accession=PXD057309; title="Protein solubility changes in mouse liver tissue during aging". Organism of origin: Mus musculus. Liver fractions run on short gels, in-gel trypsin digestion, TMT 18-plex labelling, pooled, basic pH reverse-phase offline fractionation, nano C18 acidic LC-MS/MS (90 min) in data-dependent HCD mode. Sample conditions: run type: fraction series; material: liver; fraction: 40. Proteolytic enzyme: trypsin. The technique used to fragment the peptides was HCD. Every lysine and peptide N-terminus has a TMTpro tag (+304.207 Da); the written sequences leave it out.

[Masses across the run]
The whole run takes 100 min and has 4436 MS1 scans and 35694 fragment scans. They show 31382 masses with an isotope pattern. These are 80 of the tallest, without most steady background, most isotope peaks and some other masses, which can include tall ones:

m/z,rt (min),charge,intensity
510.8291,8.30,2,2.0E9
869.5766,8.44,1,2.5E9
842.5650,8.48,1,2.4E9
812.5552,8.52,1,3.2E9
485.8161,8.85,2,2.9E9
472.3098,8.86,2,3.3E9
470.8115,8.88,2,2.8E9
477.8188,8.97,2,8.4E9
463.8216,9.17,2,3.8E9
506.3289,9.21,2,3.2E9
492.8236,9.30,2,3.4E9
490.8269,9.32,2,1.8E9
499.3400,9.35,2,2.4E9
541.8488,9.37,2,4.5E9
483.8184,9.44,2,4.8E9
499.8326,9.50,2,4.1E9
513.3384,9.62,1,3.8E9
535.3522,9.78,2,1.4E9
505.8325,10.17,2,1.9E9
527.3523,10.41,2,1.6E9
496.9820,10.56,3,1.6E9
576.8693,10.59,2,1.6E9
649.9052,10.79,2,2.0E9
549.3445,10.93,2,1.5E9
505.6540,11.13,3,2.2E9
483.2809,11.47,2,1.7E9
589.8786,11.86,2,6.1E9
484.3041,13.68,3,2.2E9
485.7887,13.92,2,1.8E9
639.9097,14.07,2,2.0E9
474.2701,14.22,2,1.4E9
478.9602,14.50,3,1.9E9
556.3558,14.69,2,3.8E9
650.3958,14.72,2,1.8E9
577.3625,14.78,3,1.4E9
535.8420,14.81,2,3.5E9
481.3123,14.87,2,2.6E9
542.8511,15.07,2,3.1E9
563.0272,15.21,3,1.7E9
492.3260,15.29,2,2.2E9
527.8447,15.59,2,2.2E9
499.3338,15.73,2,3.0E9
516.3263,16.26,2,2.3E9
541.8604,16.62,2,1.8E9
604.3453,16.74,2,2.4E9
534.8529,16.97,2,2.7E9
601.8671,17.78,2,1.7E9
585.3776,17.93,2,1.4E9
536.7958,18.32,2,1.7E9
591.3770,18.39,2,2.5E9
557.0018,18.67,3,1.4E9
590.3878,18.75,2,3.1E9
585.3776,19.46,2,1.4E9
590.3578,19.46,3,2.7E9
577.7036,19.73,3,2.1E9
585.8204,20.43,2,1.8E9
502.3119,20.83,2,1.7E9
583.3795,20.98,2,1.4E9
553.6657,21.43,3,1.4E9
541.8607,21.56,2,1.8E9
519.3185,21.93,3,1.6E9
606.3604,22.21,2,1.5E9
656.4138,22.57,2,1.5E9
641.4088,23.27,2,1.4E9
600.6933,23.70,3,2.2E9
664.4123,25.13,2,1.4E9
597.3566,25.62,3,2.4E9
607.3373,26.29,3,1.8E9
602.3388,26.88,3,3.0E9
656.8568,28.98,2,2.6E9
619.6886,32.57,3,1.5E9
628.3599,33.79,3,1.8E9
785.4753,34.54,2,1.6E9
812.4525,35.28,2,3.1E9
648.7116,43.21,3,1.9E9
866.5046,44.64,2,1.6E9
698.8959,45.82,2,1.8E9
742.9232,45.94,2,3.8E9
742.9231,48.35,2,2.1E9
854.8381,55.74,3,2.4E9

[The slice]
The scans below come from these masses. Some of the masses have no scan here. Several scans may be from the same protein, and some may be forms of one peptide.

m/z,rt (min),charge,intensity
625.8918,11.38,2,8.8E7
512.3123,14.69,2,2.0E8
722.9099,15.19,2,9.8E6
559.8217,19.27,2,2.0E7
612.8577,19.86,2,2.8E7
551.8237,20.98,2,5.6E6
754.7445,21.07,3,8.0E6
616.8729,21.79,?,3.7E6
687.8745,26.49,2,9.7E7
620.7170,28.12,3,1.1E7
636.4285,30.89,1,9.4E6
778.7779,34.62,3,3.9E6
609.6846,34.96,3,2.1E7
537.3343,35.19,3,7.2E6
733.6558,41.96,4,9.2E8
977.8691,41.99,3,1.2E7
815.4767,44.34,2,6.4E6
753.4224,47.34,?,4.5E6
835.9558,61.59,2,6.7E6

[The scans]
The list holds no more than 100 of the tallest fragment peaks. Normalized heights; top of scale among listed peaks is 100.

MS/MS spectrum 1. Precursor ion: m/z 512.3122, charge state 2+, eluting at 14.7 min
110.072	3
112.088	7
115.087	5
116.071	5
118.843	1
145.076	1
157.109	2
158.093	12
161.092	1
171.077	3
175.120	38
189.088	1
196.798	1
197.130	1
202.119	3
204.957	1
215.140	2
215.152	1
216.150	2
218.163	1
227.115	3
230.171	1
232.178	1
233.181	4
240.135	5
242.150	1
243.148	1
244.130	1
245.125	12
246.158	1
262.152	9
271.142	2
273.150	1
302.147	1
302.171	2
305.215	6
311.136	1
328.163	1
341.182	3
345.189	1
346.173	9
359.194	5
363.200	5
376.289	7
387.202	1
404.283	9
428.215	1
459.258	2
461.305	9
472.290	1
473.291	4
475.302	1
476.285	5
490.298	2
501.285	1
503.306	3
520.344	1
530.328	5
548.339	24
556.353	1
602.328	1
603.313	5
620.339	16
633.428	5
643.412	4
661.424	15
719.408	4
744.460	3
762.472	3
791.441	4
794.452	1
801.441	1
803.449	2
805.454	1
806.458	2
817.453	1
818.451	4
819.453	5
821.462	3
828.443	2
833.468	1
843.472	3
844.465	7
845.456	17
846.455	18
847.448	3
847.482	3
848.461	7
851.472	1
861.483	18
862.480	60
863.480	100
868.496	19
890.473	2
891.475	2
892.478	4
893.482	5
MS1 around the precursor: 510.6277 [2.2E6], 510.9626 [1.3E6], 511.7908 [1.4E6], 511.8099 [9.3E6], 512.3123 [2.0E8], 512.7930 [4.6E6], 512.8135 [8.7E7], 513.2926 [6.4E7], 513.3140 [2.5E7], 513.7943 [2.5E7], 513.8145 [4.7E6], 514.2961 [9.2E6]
First choice: VGSLTSR (firm)
Peak assignments:
112.088 immonium R-NH3
157.109 y1-H2O
158.093 y1-NH3
175.120 y1
245.125 y2-NH3
262.152 y2
302.171 internal SLT
305.215 whole tag
345.189 y3-H2O
346.173 y3-NH3
359.194 internal GSLT
363.200 y3
376.289 a1
404.283 b1
459.258 y4-NH3
461.305 b2
476.285 y4
503.306 parent-H2O++
520.344 a3
530.328 b3-H2O
548.339 b3
602.328 y6-H2O
603.313 y6-NH3
620.339 y6
633.428 a4
643.412 b4-H2O
661.424 b4
744.460 b5-H2O
762.472 b5

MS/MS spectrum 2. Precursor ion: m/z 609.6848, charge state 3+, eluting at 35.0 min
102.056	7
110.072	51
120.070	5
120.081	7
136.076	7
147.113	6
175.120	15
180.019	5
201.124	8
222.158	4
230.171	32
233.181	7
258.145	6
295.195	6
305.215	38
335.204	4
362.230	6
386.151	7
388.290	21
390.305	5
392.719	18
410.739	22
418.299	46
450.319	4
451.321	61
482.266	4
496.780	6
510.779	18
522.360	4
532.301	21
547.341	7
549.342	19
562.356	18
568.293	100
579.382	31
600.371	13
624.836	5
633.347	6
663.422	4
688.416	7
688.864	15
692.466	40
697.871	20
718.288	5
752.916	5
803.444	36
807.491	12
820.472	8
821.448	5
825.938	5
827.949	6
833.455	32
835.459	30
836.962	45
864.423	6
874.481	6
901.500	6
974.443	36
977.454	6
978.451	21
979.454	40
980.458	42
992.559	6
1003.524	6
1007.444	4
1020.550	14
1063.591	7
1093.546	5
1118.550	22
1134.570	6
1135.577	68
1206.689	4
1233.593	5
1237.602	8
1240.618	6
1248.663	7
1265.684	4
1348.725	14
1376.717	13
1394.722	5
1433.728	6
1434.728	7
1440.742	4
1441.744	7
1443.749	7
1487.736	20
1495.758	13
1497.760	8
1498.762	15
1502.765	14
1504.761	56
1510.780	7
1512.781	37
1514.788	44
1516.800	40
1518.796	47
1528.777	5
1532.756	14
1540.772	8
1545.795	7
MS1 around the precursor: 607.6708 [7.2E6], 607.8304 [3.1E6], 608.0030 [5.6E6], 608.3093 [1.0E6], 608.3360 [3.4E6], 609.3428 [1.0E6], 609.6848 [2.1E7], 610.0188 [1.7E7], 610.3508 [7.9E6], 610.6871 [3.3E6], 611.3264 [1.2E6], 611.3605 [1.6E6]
First choice: LMRDAEDLQK (firm)
Peak assignments:
102.056 immonium E
305.215 whole tag
390.305 a1
410.739 b4++
418.299 b1
451.321 y1
510.779 b6++
549.342 b2
562.356 y2-NH3
568.293 b7++
579.382 y2
624.836 b8++
688.416 b3-NH3
688.864 b9++
692.466 y3
803.444 b4-NH3
807.491 y4
820.472 b4
874.481 b5-NH3
992.559 a6
1003.524 b6-NH3
1020.550 b6
1118.550 b7-NH3
1135.577 b7
1248.663 b8
1348.725 a9
1376.717 b9

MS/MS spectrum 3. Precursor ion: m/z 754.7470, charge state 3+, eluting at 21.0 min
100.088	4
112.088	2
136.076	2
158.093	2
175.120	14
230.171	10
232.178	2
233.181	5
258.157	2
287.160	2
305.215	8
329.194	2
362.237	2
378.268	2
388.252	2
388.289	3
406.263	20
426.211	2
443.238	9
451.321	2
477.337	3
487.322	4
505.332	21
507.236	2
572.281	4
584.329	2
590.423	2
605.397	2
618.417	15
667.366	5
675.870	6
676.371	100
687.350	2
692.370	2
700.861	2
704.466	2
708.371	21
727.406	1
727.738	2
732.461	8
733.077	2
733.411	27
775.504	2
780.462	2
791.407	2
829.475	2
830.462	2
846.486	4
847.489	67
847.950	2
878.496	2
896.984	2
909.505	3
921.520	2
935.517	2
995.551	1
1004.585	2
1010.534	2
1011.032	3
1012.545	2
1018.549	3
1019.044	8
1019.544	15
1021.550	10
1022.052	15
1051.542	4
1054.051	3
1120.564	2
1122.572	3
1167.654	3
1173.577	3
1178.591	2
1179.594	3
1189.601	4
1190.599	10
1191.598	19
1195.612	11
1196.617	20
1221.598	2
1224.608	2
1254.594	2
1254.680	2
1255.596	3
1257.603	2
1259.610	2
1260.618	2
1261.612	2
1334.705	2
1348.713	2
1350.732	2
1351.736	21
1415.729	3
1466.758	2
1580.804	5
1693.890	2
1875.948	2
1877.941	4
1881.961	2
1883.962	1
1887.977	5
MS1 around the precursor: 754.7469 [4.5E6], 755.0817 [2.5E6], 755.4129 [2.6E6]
First choice: TVINDPSYKENAM(ox)R (firm)
Peak assignments:
112.088 immonium R-NH3
136.076 immonium Y
158.093 y1-NH3
175.120 y1
258.157 y2-CH4SO
305.215 whole tag
329.194 y3-CH4SO
378.268 a1
406.263 b1
443.238 y4-CH4SO
477.337 a2
487.322 b2-H2O
505.332 b2
507.236 y4
572.281 y5-CH4SO
590.423 a3
618.417 b3
676.371 y9-CH4SO++
704.466 a4
708.371 y9++
732.461 b4
733.411 parent-CH4SO+++
780.462 internal PSYK
829.475 b5-H2O
830.462 b5-NH3
847.489 b5
878.496 b10++
909.505 internal PSYKE
935.517 b11++
1004.585 y6-CH4SO
1167.654 y7-CH4SO
1254.680 y8-CH4SO
1351.736 y9-CH4SO
1415.729 y9
1466.758 y10-CH4SO
1580.804 y11-CH4SO
1693.890 y12-CH4SO

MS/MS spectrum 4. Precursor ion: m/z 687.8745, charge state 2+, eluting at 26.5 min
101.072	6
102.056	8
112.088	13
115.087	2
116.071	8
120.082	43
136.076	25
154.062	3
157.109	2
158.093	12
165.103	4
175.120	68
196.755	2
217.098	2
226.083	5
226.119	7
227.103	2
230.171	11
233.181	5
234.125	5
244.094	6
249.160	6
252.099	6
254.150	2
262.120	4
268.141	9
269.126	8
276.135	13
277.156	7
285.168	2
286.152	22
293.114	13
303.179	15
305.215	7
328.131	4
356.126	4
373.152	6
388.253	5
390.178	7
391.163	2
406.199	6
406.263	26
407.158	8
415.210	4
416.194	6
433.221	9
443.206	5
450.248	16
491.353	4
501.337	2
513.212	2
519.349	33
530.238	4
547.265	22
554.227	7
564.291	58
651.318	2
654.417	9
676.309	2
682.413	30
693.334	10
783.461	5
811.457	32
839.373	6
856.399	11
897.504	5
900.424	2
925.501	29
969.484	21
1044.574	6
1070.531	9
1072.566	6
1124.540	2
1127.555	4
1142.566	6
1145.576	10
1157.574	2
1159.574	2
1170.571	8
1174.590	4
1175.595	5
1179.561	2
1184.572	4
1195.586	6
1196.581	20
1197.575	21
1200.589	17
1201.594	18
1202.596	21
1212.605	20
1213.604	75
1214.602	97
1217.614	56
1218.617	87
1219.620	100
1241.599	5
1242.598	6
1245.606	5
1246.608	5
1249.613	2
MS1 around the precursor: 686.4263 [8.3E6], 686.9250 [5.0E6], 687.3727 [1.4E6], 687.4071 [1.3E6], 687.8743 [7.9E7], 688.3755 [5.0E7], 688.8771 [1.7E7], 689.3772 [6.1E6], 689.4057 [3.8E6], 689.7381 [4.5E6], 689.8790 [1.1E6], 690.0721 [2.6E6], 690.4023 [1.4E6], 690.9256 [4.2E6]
First choice: TLYENFQR (firm)
Peak assignments:
101.072 immonium Q
102.056 immonium E
112.088 immonium R-NH3
120.082 immonium F
136.076 immonium Y
157.109 y1-H2O
158.093 y1-NH3
175.120 y1
285.168 y2-H2O
286.152 y2-NH3
303.179 y2
305.215 whole tag
373.152 internal ENF-H2O
390.178 internal NFQ
391.163 internal ENF
406.199 internal LYE
406.263 b1
407.158 internal YEN
433.221 y3-NH3
450.248 y3
491.353 a2
501.337 b2-H2O
519.349 b2
547.265 y4-NH3
554.227 internal YENF
564.291 y4
654.417 a3
676.309 y5-NH3
682.413 b3
693.334 y5
783.461 a4
811.457 b4
839.373 y6-NH3
856.399 y6
897.504 a5
925.501 b5
969.484 y7
1044.574 a6
1072.566 b6

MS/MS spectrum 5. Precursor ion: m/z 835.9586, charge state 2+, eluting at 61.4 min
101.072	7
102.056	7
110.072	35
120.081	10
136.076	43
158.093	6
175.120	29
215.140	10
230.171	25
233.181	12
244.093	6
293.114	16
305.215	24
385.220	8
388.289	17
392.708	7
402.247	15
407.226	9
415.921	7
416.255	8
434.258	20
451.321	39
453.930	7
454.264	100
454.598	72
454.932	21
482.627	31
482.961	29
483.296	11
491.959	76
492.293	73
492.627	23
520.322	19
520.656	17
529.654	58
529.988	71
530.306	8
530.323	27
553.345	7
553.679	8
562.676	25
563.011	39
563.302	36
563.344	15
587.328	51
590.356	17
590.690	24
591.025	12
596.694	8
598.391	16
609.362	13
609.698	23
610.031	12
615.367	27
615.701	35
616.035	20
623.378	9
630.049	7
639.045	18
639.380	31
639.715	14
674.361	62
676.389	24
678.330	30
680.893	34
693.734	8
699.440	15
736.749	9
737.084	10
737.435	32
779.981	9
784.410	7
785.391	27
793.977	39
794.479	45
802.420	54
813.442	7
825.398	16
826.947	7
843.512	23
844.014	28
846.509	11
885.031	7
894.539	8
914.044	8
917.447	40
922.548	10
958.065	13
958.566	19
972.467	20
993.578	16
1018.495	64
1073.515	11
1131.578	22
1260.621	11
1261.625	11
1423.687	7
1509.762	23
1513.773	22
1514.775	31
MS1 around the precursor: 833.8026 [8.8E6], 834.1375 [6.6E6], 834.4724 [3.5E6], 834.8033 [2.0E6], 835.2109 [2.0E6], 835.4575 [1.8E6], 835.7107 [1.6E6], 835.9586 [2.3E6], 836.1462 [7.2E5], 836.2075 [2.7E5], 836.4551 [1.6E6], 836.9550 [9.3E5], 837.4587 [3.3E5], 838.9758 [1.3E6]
First choice: EEDFFTFK (good)
Peak assignments:
102.056 immonium E
120.081 immonium F
305.215 whole tag
434.258 b1
451.321 y1
563.302 b2
598.391 y2
678.330 b3
699.440 y3
825.398 b4
826.947 parent-H2O++
846.509 y4
972.467 b5
993.578 y5
1073.515 b6

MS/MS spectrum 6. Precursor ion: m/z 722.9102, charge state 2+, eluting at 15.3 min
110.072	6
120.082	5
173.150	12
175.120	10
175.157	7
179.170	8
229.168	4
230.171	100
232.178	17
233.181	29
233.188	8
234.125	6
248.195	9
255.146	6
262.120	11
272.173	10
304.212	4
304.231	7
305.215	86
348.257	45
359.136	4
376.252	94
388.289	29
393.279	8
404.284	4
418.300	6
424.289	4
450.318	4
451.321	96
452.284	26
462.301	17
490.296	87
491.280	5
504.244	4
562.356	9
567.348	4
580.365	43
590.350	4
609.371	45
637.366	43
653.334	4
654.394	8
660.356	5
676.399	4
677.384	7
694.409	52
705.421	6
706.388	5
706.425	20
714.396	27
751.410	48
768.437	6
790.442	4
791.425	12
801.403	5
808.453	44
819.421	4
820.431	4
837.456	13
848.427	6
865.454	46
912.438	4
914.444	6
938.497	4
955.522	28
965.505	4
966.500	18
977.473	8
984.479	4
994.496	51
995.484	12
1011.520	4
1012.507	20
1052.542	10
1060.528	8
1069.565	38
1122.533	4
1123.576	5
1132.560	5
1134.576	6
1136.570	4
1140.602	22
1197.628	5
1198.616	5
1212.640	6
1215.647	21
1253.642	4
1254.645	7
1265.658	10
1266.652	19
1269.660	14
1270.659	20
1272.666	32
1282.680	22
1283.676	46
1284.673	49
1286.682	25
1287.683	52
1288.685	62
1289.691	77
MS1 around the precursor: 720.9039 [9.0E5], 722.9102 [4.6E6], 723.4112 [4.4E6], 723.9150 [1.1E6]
First choice: ANFNNEK (firm)
Peak assignments:
120.082 immonium F
234.125 internal NF-CO
262.120 internal NF
305.215 whole tag
348.257 a1
376.252 b1
451.321 y1
462.301 a2
490.296 b2
562.356 y2-H2O
580.365 y2
609.371 a3
637.366 b3
676.399 y3-H2O
677.384 y3-NH3
694.409 y3
714.396 parent-NH3++
751.410 b4
790.442 y4-H2O
791.425 y4-NH3
808.453 y4
837.456 a5
848.427 b5-NH3
865.454 b5
938.497 y5-NH3
955.522 y5
966.500 a6
977.473 b6-NH3
994.496 b6
1052.542 y6-NH3
1069.565 y6

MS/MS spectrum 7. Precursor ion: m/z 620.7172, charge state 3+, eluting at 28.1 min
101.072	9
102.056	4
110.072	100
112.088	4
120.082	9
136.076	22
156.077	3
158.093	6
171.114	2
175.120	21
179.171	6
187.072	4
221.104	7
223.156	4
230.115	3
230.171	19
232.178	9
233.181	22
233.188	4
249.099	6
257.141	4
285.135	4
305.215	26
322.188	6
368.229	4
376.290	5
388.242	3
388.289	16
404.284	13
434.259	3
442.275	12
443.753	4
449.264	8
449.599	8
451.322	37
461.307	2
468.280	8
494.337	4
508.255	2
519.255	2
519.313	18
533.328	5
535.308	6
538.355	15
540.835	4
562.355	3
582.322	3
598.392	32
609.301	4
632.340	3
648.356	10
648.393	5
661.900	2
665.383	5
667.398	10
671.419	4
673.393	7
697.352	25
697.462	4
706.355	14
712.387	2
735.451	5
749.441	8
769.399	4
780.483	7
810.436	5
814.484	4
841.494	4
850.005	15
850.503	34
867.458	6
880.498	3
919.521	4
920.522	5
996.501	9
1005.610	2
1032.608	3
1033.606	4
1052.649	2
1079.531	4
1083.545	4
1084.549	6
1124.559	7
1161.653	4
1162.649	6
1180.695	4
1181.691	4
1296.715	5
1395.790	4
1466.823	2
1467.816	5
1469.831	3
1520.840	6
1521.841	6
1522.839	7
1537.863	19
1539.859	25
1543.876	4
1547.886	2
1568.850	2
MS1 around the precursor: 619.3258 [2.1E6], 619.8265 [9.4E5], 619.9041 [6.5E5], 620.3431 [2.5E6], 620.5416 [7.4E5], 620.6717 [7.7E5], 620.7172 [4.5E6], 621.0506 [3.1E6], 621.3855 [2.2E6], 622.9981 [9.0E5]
First choice: VDEKLESK (firm)
Peak assignments:
102.056 immonium E
305.215 whole tag
376.290 a1
404.284 b1
451.322 y1
519.313 b2
538.355 y2
540.835 b4++
648.356 b3
661.900 b6++
667.398 y3
671.419 y6++
780.483 y4

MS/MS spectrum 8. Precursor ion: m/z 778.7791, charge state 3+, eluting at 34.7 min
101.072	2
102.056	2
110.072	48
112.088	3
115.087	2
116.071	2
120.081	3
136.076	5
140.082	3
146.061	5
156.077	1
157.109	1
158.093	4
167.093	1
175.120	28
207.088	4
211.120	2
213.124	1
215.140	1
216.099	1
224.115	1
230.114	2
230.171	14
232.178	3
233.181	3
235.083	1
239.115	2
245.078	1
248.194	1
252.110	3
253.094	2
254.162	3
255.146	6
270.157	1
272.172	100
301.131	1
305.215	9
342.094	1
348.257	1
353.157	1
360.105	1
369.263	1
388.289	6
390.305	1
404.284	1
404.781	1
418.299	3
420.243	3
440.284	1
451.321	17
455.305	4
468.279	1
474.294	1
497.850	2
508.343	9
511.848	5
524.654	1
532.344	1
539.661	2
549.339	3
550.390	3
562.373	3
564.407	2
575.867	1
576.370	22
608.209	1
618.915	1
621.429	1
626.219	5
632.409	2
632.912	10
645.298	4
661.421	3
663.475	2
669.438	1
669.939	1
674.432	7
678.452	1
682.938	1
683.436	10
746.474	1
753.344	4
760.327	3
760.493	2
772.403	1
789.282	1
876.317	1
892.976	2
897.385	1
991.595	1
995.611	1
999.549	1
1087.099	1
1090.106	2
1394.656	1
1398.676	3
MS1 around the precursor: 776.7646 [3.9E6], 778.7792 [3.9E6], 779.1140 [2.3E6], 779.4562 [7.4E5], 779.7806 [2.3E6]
First choice: DSMDAGTKELQVK (good)
Peak assignments:
101.072 immonium Q
102.056 immonium E
305.215 whole tag
420.243 b1
451.321 y1
550.390 y2
661.421 y3-NH3
678.452 y3
753.344 b4
772.403 b9++
892.976 b11++

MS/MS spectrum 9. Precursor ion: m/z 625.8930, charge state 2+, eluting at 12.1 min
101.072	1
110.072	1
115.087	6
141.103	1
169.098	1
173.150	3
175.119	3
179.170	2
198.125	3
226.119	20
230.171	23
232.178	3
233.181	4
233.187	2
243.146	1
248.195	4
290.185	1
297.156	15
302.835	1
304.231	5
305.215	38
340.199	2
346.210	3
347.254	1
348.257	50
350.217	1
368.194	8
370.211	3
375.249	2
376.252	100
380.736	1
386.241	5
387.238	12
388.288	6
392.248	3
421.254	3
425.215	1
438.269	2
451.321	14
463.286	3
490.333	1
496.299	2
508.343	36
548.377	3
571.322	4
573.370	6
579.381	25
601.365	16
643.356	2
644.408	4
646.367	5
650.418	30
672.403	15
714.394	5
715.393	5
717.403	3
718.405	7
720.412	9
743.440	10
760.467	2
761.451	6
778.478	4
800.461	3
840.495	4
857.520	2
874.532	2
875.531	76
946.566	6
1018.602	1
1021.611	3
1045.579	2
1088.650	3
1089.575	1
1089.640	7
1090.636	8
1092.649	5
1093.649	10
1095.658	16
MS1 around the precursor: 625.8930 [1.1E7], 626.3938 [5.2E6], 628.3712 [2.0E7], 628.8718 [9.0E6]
First choice: APQAAGK (firm)
Peak assignments:
101.072 immonium Q
198.125 internal PQ-CO
226.119 internal PQ
297.156 internal PQA
305.215 whole tag
348.257 a1
368.194 internal PQAA
376.252 b1
425.215 internal PQAAG
438.269 y6++
451.321 y1
490.333 y2-H2O
508.343 y2
573.370 a3
579.381 y3
601.365 b3
644.408 a4
650.418 y4
672.403 b4
743.440 b5
761.451 y5-NH3
778.478 y5
800.461 b6
875.531 y6

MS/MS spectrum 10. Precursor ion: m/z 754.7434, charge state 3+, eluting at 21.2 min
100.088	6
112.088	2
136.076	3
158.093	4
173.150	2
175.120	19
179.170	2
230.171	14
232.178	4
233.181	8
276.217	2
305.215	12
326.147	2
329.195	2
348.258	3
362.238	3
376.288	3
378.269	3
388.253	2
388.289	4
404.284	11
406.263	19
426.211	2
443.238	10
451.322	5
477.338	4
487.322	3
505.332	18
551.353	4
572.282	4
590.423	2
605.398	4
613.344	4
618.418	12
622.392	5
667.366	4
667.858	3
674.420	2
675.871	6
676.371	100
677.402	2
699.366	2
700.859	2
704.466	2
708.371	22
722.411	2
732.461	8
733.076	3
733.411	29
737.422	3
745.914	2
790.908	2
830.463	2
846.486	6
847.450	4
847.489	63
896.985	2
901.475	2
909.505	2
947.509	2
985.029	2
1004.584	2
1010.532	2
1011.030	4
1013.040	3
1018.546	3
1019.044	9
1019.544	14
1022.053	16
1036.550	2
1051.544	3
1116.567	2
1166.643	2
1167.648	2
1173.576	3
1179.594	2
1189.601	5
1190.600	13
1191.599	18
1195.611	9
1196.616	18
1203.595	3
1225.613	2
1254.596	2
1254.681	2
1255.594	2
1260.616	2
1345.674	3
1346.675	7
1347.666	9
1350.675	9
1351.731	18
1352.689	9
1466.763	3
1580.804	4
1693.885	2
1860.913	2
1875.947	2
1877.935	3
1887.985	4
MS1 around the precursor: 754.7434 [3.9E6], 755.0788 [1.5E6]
The same precursor as scan 3 and at about the same time. Recurring here: scan 3's b1, b2, b3, b4, b5, y1 and y9++.
First choice: TVINDPSYKENAM(ox)R (good)
Peak assignments:
112.088 immonium R-NH3
136.076 immonium Y
158.093 y1-NH3
175.120 y1
305.215 whole tag
329.195 y3-CH4SO
378.269 a1
406.263 b1
443.238 y4-CH4SO
477.338 a2
487.322 b2-H2O
505.332 b2
572.282 y5-CH4SO
590.423 a3
618.418 b3
676.371 y9-CH4SO++
699.366 y9-H2O++
704.466 a4
708.371 y9++
732.461 b4
733.411 parent-CH4SO+++
830.463 b5-NH3
847.489 b5
909.505 internal PSYKE
1004.584 y6-CH4SO
1167.648 y7-CH4SO
1254.681 y8-CH4SO
1351.731 y9-CH4SO
1466.763 y10-CH4SO
1580.804 y11-CH4SO
1693.885 y12-CH4SO

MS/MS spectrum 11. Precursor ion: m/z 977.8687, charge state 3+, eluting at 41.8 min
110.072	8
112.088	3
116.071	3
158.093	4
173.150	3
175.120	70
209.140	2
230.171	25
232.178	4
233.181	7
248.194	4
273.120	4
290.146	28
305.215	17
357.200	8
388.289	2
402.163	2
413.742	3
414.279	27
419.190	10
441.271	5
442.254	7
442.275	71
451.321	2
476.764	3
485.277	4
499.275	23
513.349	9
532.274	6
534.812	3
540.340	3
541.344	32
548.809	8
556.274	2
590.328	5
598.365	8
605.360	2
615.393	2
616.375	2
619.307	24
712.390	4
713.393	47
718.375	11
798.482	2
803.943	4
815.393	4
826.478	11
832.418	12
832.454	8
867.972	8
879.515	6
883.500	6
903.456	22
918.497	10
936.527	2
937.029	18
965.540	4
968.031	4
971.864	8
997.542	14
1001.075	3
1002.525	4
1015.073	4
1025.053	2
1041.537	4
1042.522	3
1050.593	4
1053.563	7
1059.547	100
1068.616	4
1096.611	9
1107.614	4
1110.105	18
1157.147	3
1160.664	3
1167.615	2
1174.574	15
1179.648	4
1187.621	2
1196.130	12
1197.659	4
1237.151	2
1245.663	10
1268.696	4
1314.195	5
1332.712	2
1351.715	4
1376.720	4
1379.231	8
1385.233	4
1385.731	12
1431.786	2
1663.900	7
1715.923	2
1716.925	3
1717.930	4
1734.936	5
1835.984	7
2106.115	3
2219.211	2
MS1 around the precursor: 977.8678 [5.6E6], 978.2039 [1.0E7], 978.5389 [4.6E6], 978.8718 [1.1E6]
First choice: HVGDLGNVTAGKDGVANVSIEDR (firm)
Peak assignments:
110.072 immonium H
112.088 immonium R-NH3
158.093 y1-NH3
175.120 y1
273.120 y2-NH3
290.146 y2
305.215 whole tag
357.200 b4++
402.163 y3-NH3
413.742 b5++
414.279 a1
419.190 y3
442.254 b6++
442.275 b1
499.275 b7++
513.349 a2
532.274 y4
541.344 b2
548.809 b8++
590.328 b9-H2O++
598.365 b3
605.360 internal GKD
619.307 y5
713.393 b4
718.375 y6
798.482 a5
803.943 y12++
815.393 y7-NH3
826.478 b5
832.418 y7
832.454 y13++
867.972 y14++
879.515 b12++
883.500 b6
903.456 y8
918.497 y15++
937.029 b13++
965.540 b14++
968.031 y16++
971.864 parent-H2O+++
997.542 b7
1002.525 y9
1015.073 b15++
1025.053 y17++
1041.537 y10-H2O
1042.522 y10-NH3
1050.593 b16++
1053.563 y18++
1059.547 y10
1068.616 a8
1096.611 b8
1107.614 b17++
1110.105 y19++
1157.147 b18++
1167.615 y20++
1174.574 y11
1179.648 b9-H2O
1187.621 y21-NH3++
1196.130 y21++
1197.659 b9
1237.151 y22-NH3++
1245.663 y22++
1268.696 b10
1379.231 b22++
1663.900 y13
1716.925 y14-H2O
1717.930 y14-H2O isotope
1734.936 y14
1835.984 y15
2106.115 y18
2219.211 y19

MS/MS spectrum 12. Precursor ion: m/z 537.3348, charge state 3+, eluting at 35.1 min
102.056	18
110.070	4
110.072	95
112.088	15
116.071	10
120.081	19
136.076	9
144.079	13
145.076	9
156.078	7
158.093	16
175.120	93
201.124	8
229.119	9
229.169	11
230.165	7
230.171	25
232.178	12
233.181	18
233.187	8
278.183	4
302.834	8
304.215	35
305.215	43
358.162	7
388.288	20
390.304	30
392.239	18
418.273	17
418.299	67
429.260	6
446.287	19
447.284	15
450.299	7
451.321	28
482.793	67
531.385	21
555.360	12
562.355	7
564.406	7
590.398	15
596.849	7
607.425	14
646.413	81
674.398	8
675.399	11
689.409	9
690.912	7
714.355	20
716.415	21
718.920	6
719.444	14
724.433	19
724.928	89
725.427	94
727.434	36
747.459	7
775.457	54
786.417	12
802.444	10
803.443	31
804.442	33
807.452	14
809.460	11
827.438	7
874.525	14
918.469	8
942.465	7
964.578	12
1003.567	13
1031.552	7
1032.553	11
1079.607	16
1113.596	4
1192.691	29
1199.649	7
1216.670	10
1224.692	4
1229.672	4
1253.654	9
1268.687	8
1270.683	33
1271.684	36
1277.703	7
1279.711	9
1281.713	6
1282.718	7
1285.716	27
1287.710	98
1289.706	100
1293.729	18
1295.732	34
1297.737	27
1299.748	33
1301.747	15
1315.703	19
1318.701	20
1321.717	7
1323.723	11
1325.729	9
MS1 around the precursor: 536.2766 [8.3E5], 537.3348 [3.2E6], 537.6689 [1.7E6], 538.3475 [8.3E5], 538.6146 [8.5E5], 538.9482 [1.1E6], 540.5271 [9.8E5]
First choice: ILDEVEKR (firm)
Peak assignments:
102.056 immonium E
112.088 immonium R-NH3
158.093 y1-NH3
175.120 y1
304.215 y2++
305.215 whole tag
358.162 internal LDE
390.304 a1
418.273 y4++
418.299 b1
482.793 y5++
531.385 b2
590.398 y2-NH3
596.849 y7++
607.425 y2
646.413 b3
719.444 y3-NH3
747.459 a4
775.457 b4
874.525 b5
964.578 y5
1003.567 b6
1079.607 y6
1192.691 y7

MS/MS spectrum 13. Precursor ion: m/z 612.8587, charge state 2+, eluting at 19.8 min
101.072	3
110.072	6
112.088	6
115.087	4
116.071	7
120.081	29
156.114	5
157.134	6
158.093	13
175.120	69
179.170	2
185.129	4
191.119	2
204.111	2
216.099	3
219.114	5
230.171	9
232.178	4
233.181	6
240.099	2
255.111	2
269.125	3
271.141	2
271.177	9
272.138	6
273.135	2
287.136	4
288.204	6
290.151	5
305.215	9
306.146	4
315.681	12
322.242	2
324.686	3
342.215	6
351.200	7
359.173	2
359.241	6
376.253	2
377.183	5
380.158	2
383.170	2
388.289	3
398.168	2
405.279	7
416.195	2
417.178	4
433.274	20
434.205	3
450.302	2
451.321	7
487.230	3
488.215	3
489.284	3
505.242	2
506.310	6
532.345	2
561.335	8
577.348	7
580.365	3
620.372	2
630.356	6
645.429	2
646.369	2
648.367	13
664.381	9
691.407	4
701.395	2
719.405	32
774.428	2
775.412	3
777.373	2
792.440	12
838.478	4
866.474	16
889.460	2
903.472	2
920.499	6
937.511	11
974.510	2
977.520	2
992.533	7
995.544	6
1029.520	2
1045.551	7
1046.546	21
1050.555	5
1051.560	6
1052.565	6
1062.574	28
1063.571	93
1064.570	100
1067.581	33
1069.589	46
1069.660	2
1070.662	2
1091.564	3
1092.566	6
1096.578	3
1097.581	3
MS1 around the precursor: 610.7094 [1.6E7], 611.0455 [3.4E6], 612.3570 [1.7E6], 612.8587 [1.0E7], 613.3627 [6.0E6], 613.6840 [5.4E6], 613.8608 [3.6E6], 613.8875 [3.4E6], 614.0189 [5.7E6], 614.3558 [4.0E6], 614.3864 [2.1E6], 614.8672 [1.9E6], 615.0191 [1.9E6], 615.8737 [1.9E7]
First choice: QQSAFALR (firm)
Peak assignments:
101.072 immonium Q
112.088 immonium R-NH3
120.081 immonium F
158.093 y1-NH3
175.120 y1
269.125 internal QSA-H2O
271.177 y2-NH3
287.136 internal QSA
288.204 y2
290.151 internal AFA
305.215 whole tag
306.146 internal SAF
342.215 y3-NH3
359.241 y3
377.183 internal SAFA
405.279 a1
433.274 b1
434.205 internal QSAF
489.284 y4-NH3
506.310 y4
561.335 b2
577.348 y5
620.372 a3
630.356 b3-H2O
646.369 y6-H2O
648.367 b3
664.381 y6
691.407 a4
701.395 b4-H2O
719.405 b4
774.428 y7-H2O
775.412 y7-NH3
792.440 y7
838.478 a5
866.474 b5
937.511 b6

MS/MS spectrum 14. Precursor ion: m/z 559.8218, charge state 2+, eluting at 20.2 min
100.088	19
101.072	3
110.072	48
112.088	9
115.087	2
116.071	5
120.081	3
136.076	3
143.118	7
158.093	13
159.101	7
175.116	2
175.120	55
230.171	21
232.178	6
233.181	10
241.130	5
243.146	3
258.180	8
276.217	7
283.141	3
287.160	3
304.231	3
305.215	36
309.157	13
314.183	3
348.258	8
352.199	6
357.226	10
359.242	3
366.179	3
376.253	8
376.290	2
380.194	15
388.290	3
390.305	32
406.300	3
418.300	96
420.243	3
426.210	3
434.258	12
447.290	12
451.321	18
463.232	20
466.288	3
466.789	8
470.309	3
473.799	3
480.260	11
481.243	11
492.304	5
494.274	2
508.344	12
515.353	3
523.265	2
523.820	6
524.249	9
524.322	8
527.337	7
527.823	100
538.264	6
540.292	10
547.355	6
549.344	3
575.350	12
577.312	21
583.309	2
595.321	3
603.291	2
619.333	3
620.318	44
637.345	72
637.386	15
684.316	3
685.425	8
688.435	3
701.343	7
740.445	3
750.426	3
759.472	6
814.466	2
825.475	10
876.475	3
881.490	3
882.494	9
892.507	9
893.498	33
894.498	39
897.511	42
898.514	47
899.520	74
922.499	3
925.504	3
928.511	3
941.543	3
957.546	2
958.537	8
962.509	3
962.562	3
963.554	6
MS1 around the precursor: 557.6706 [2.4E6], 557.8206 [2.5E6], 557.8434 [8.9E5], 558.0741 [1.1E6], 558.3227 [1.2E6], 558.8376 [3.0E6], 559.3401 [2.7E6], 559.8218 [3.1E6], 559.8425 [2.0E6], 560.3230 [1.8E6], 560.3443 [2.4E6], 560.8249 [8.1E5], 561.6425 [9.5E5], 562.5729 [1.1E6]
First choice: LPPNAM(ox)R (fair)
Peak assignments:
112.088 immonium R-NH3
158.093 y1-NH3
175.120 y1
305.215 whole tag
390.305 a1
418.300 b1
515.353 b2
527.823 parent-CH4SO++
540.292 y5-CH4SO
637.345 y6-CH4SO
684.316 y6-NH3
701.343 y6

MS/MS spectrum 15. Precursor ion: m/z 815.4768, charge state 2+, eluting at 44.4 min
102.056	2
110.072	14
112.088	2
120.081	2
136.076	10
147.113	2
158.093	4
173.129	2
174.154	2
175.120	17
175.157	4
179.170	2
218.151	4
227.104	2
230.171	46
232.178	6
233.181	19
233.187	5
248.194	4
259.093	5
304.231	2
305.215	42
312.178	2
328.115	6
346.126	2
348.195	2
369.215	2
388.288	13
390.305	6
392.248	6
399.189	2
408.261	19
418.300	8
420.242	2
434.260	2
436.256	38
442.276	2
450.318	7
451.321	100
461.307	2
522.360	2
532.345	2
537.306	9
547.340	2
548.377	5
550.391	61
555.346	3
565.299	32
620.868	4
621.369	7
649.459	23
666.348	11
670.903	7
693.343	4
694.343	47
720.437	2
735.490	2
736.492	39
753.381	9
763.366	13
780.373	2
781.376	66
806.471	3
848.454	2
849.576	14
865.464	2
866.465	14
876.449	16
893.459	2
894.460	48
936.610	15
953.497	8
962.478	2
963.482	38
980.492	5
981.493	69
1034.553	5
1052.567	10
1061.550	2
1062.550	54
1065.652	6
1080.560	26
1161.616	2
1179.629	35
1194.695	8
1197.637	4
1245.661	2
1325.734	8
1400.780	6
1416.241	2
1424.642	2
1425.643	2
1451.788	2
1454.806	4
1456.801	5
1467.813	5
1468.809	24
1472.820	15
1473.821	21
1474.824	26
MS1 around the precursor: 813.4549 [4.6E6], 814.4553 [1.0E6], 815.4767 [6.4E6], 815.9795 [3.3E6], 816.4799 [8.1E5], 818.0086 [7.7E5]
First choice: MEESLSVVK (firm)
Peak assignments:
102.056 immonium E
259.093 internal EE
305.215 whole tag
328.115 internal EES-H2O
346.126 internal EES
408.261 a1
436.256 b1
451.321 y1
537.306 a2
550.391 y2
565.299 b2
649.459 y3
666.348 a3
694.343 b3
736.492 y4
753.381 a4
763.366 b4-H2O
781.376 b4
806.471 parent-H2O++
849.576 y5
866.465 a5
876.449 b5-H2O
894.460 b5
936.610 y6
953.497 a6
963.482 b6-H2O
981.493 b6
1052.567 a7
1062.550 b7-H2O
1065.652 y7
1080.560 b7
1161.616 b8-H2O
1179.629 b8
1194.695 y8

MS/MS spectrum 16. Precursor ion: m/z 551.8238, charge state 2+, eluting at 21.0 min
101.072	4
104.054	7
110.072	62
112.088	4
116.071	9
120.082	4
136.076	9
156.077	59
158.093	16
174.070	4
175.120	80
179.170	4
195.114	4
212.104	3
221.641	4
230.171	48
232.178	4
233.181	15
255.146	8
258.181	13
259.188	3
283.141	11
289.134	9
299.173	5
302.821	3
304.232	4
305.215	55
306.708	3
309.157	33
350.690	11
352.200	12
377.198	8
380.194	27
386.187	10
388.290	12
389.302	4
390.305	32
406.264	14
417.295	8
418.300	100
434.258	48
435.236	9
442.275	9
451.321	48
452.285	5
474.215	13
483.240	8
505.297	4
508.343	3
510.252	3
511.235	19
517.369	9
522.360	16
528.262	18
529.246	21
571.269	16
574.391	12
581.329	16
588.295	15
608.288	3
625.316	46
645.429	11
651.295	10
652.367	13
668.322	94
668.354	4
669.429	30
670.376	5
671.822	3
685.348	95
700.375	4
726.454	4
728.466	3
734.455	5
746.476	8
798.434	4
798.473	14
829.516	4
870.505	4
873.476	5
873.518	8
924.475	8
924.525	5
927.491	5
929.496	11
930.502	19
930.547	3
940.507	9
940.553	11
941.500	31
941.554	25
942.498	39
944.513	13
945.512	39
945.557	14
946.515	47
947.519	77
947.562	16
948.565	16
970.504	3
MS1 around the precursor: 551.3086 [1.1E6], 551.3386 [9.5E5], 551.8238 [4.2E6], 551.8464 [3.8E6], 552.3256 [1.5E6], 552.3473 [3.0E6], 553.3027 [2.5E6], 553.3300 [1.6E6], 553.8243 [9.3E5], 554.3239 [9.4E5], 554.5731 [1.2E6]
First choice: LPPNAMR (firm)
Peak assignments:
104.054 immonium M
112.088 immonium R-NH3
158.093 y1-NH3
175.120 y1
283.141 internal PNA
289.134 y2-NH3
305.215 whole tag
309.157 internal PPN
377.198 y3
380.194 internal PPNA
390.305 a1
418.300 b1
474.215 y4-NH3
511.235 internal PPNAM
571.269 y5-NH3
588.295 y5
668.322 y6-NH3
685.348 y6
726.454 b4

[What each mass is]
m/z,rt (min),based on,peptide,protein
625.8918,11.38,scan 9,APQAAGK,Ola1
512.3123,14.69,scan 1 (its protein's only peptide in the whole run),VGSLTSR,Mucl3 (or a close relative) (rests on one peptide)
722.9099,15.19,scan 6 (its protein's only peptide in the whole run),ANFNNEK,Acyp1 (rests on one peptide)
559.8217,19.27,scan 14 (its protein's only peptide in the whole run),LPPNAM(ox)R (uncertain),"Eci2, if the peptide is right (rests on one peptide)"
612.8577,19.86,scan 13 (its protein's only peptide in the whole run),QQSAFALR,Mug2 (rests on one peptide)
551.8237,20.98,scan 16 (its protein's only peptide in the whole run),LPPNAMR,Eci2 (rests on one peptide)
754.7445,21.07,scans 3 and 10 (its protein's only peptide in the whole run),TVINDPSYKENAM(ox)R,Ugt2b1 (rests on one peptide)
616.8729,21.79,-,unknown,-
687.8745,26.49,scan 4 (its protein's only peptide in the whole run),TLYENFQR,Acsl5 (rests on one peptide)
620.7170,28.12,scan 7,VDEKLESK,Nemf
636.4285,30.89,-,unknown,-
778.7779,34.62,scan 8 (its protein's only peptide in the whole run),DSMDAGTKELQVK,Fam136a (rests on one peptide)
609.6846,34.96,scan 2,LMRDAEDLQK,Apoe
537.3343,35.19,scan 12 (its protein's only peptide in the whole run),ILDEVEKR,Dennd2a (or a close relative) (rests on one peptide)
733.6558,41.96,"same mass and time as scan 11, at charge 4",HVGDLGNVTAGKDGVANVSIEDR,Sod1
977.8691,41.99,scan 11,HVGDLGNVTAGKDGVANVSIEDR,Sod1
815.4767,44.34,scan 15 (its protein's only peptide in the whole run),MEESLSVVK,Ccz1 (rests on one peptide)
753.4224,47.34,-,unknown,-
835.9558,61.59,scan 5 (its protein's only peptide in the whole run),EEDFFTFK,Ugt1a5 (rests on one peptide)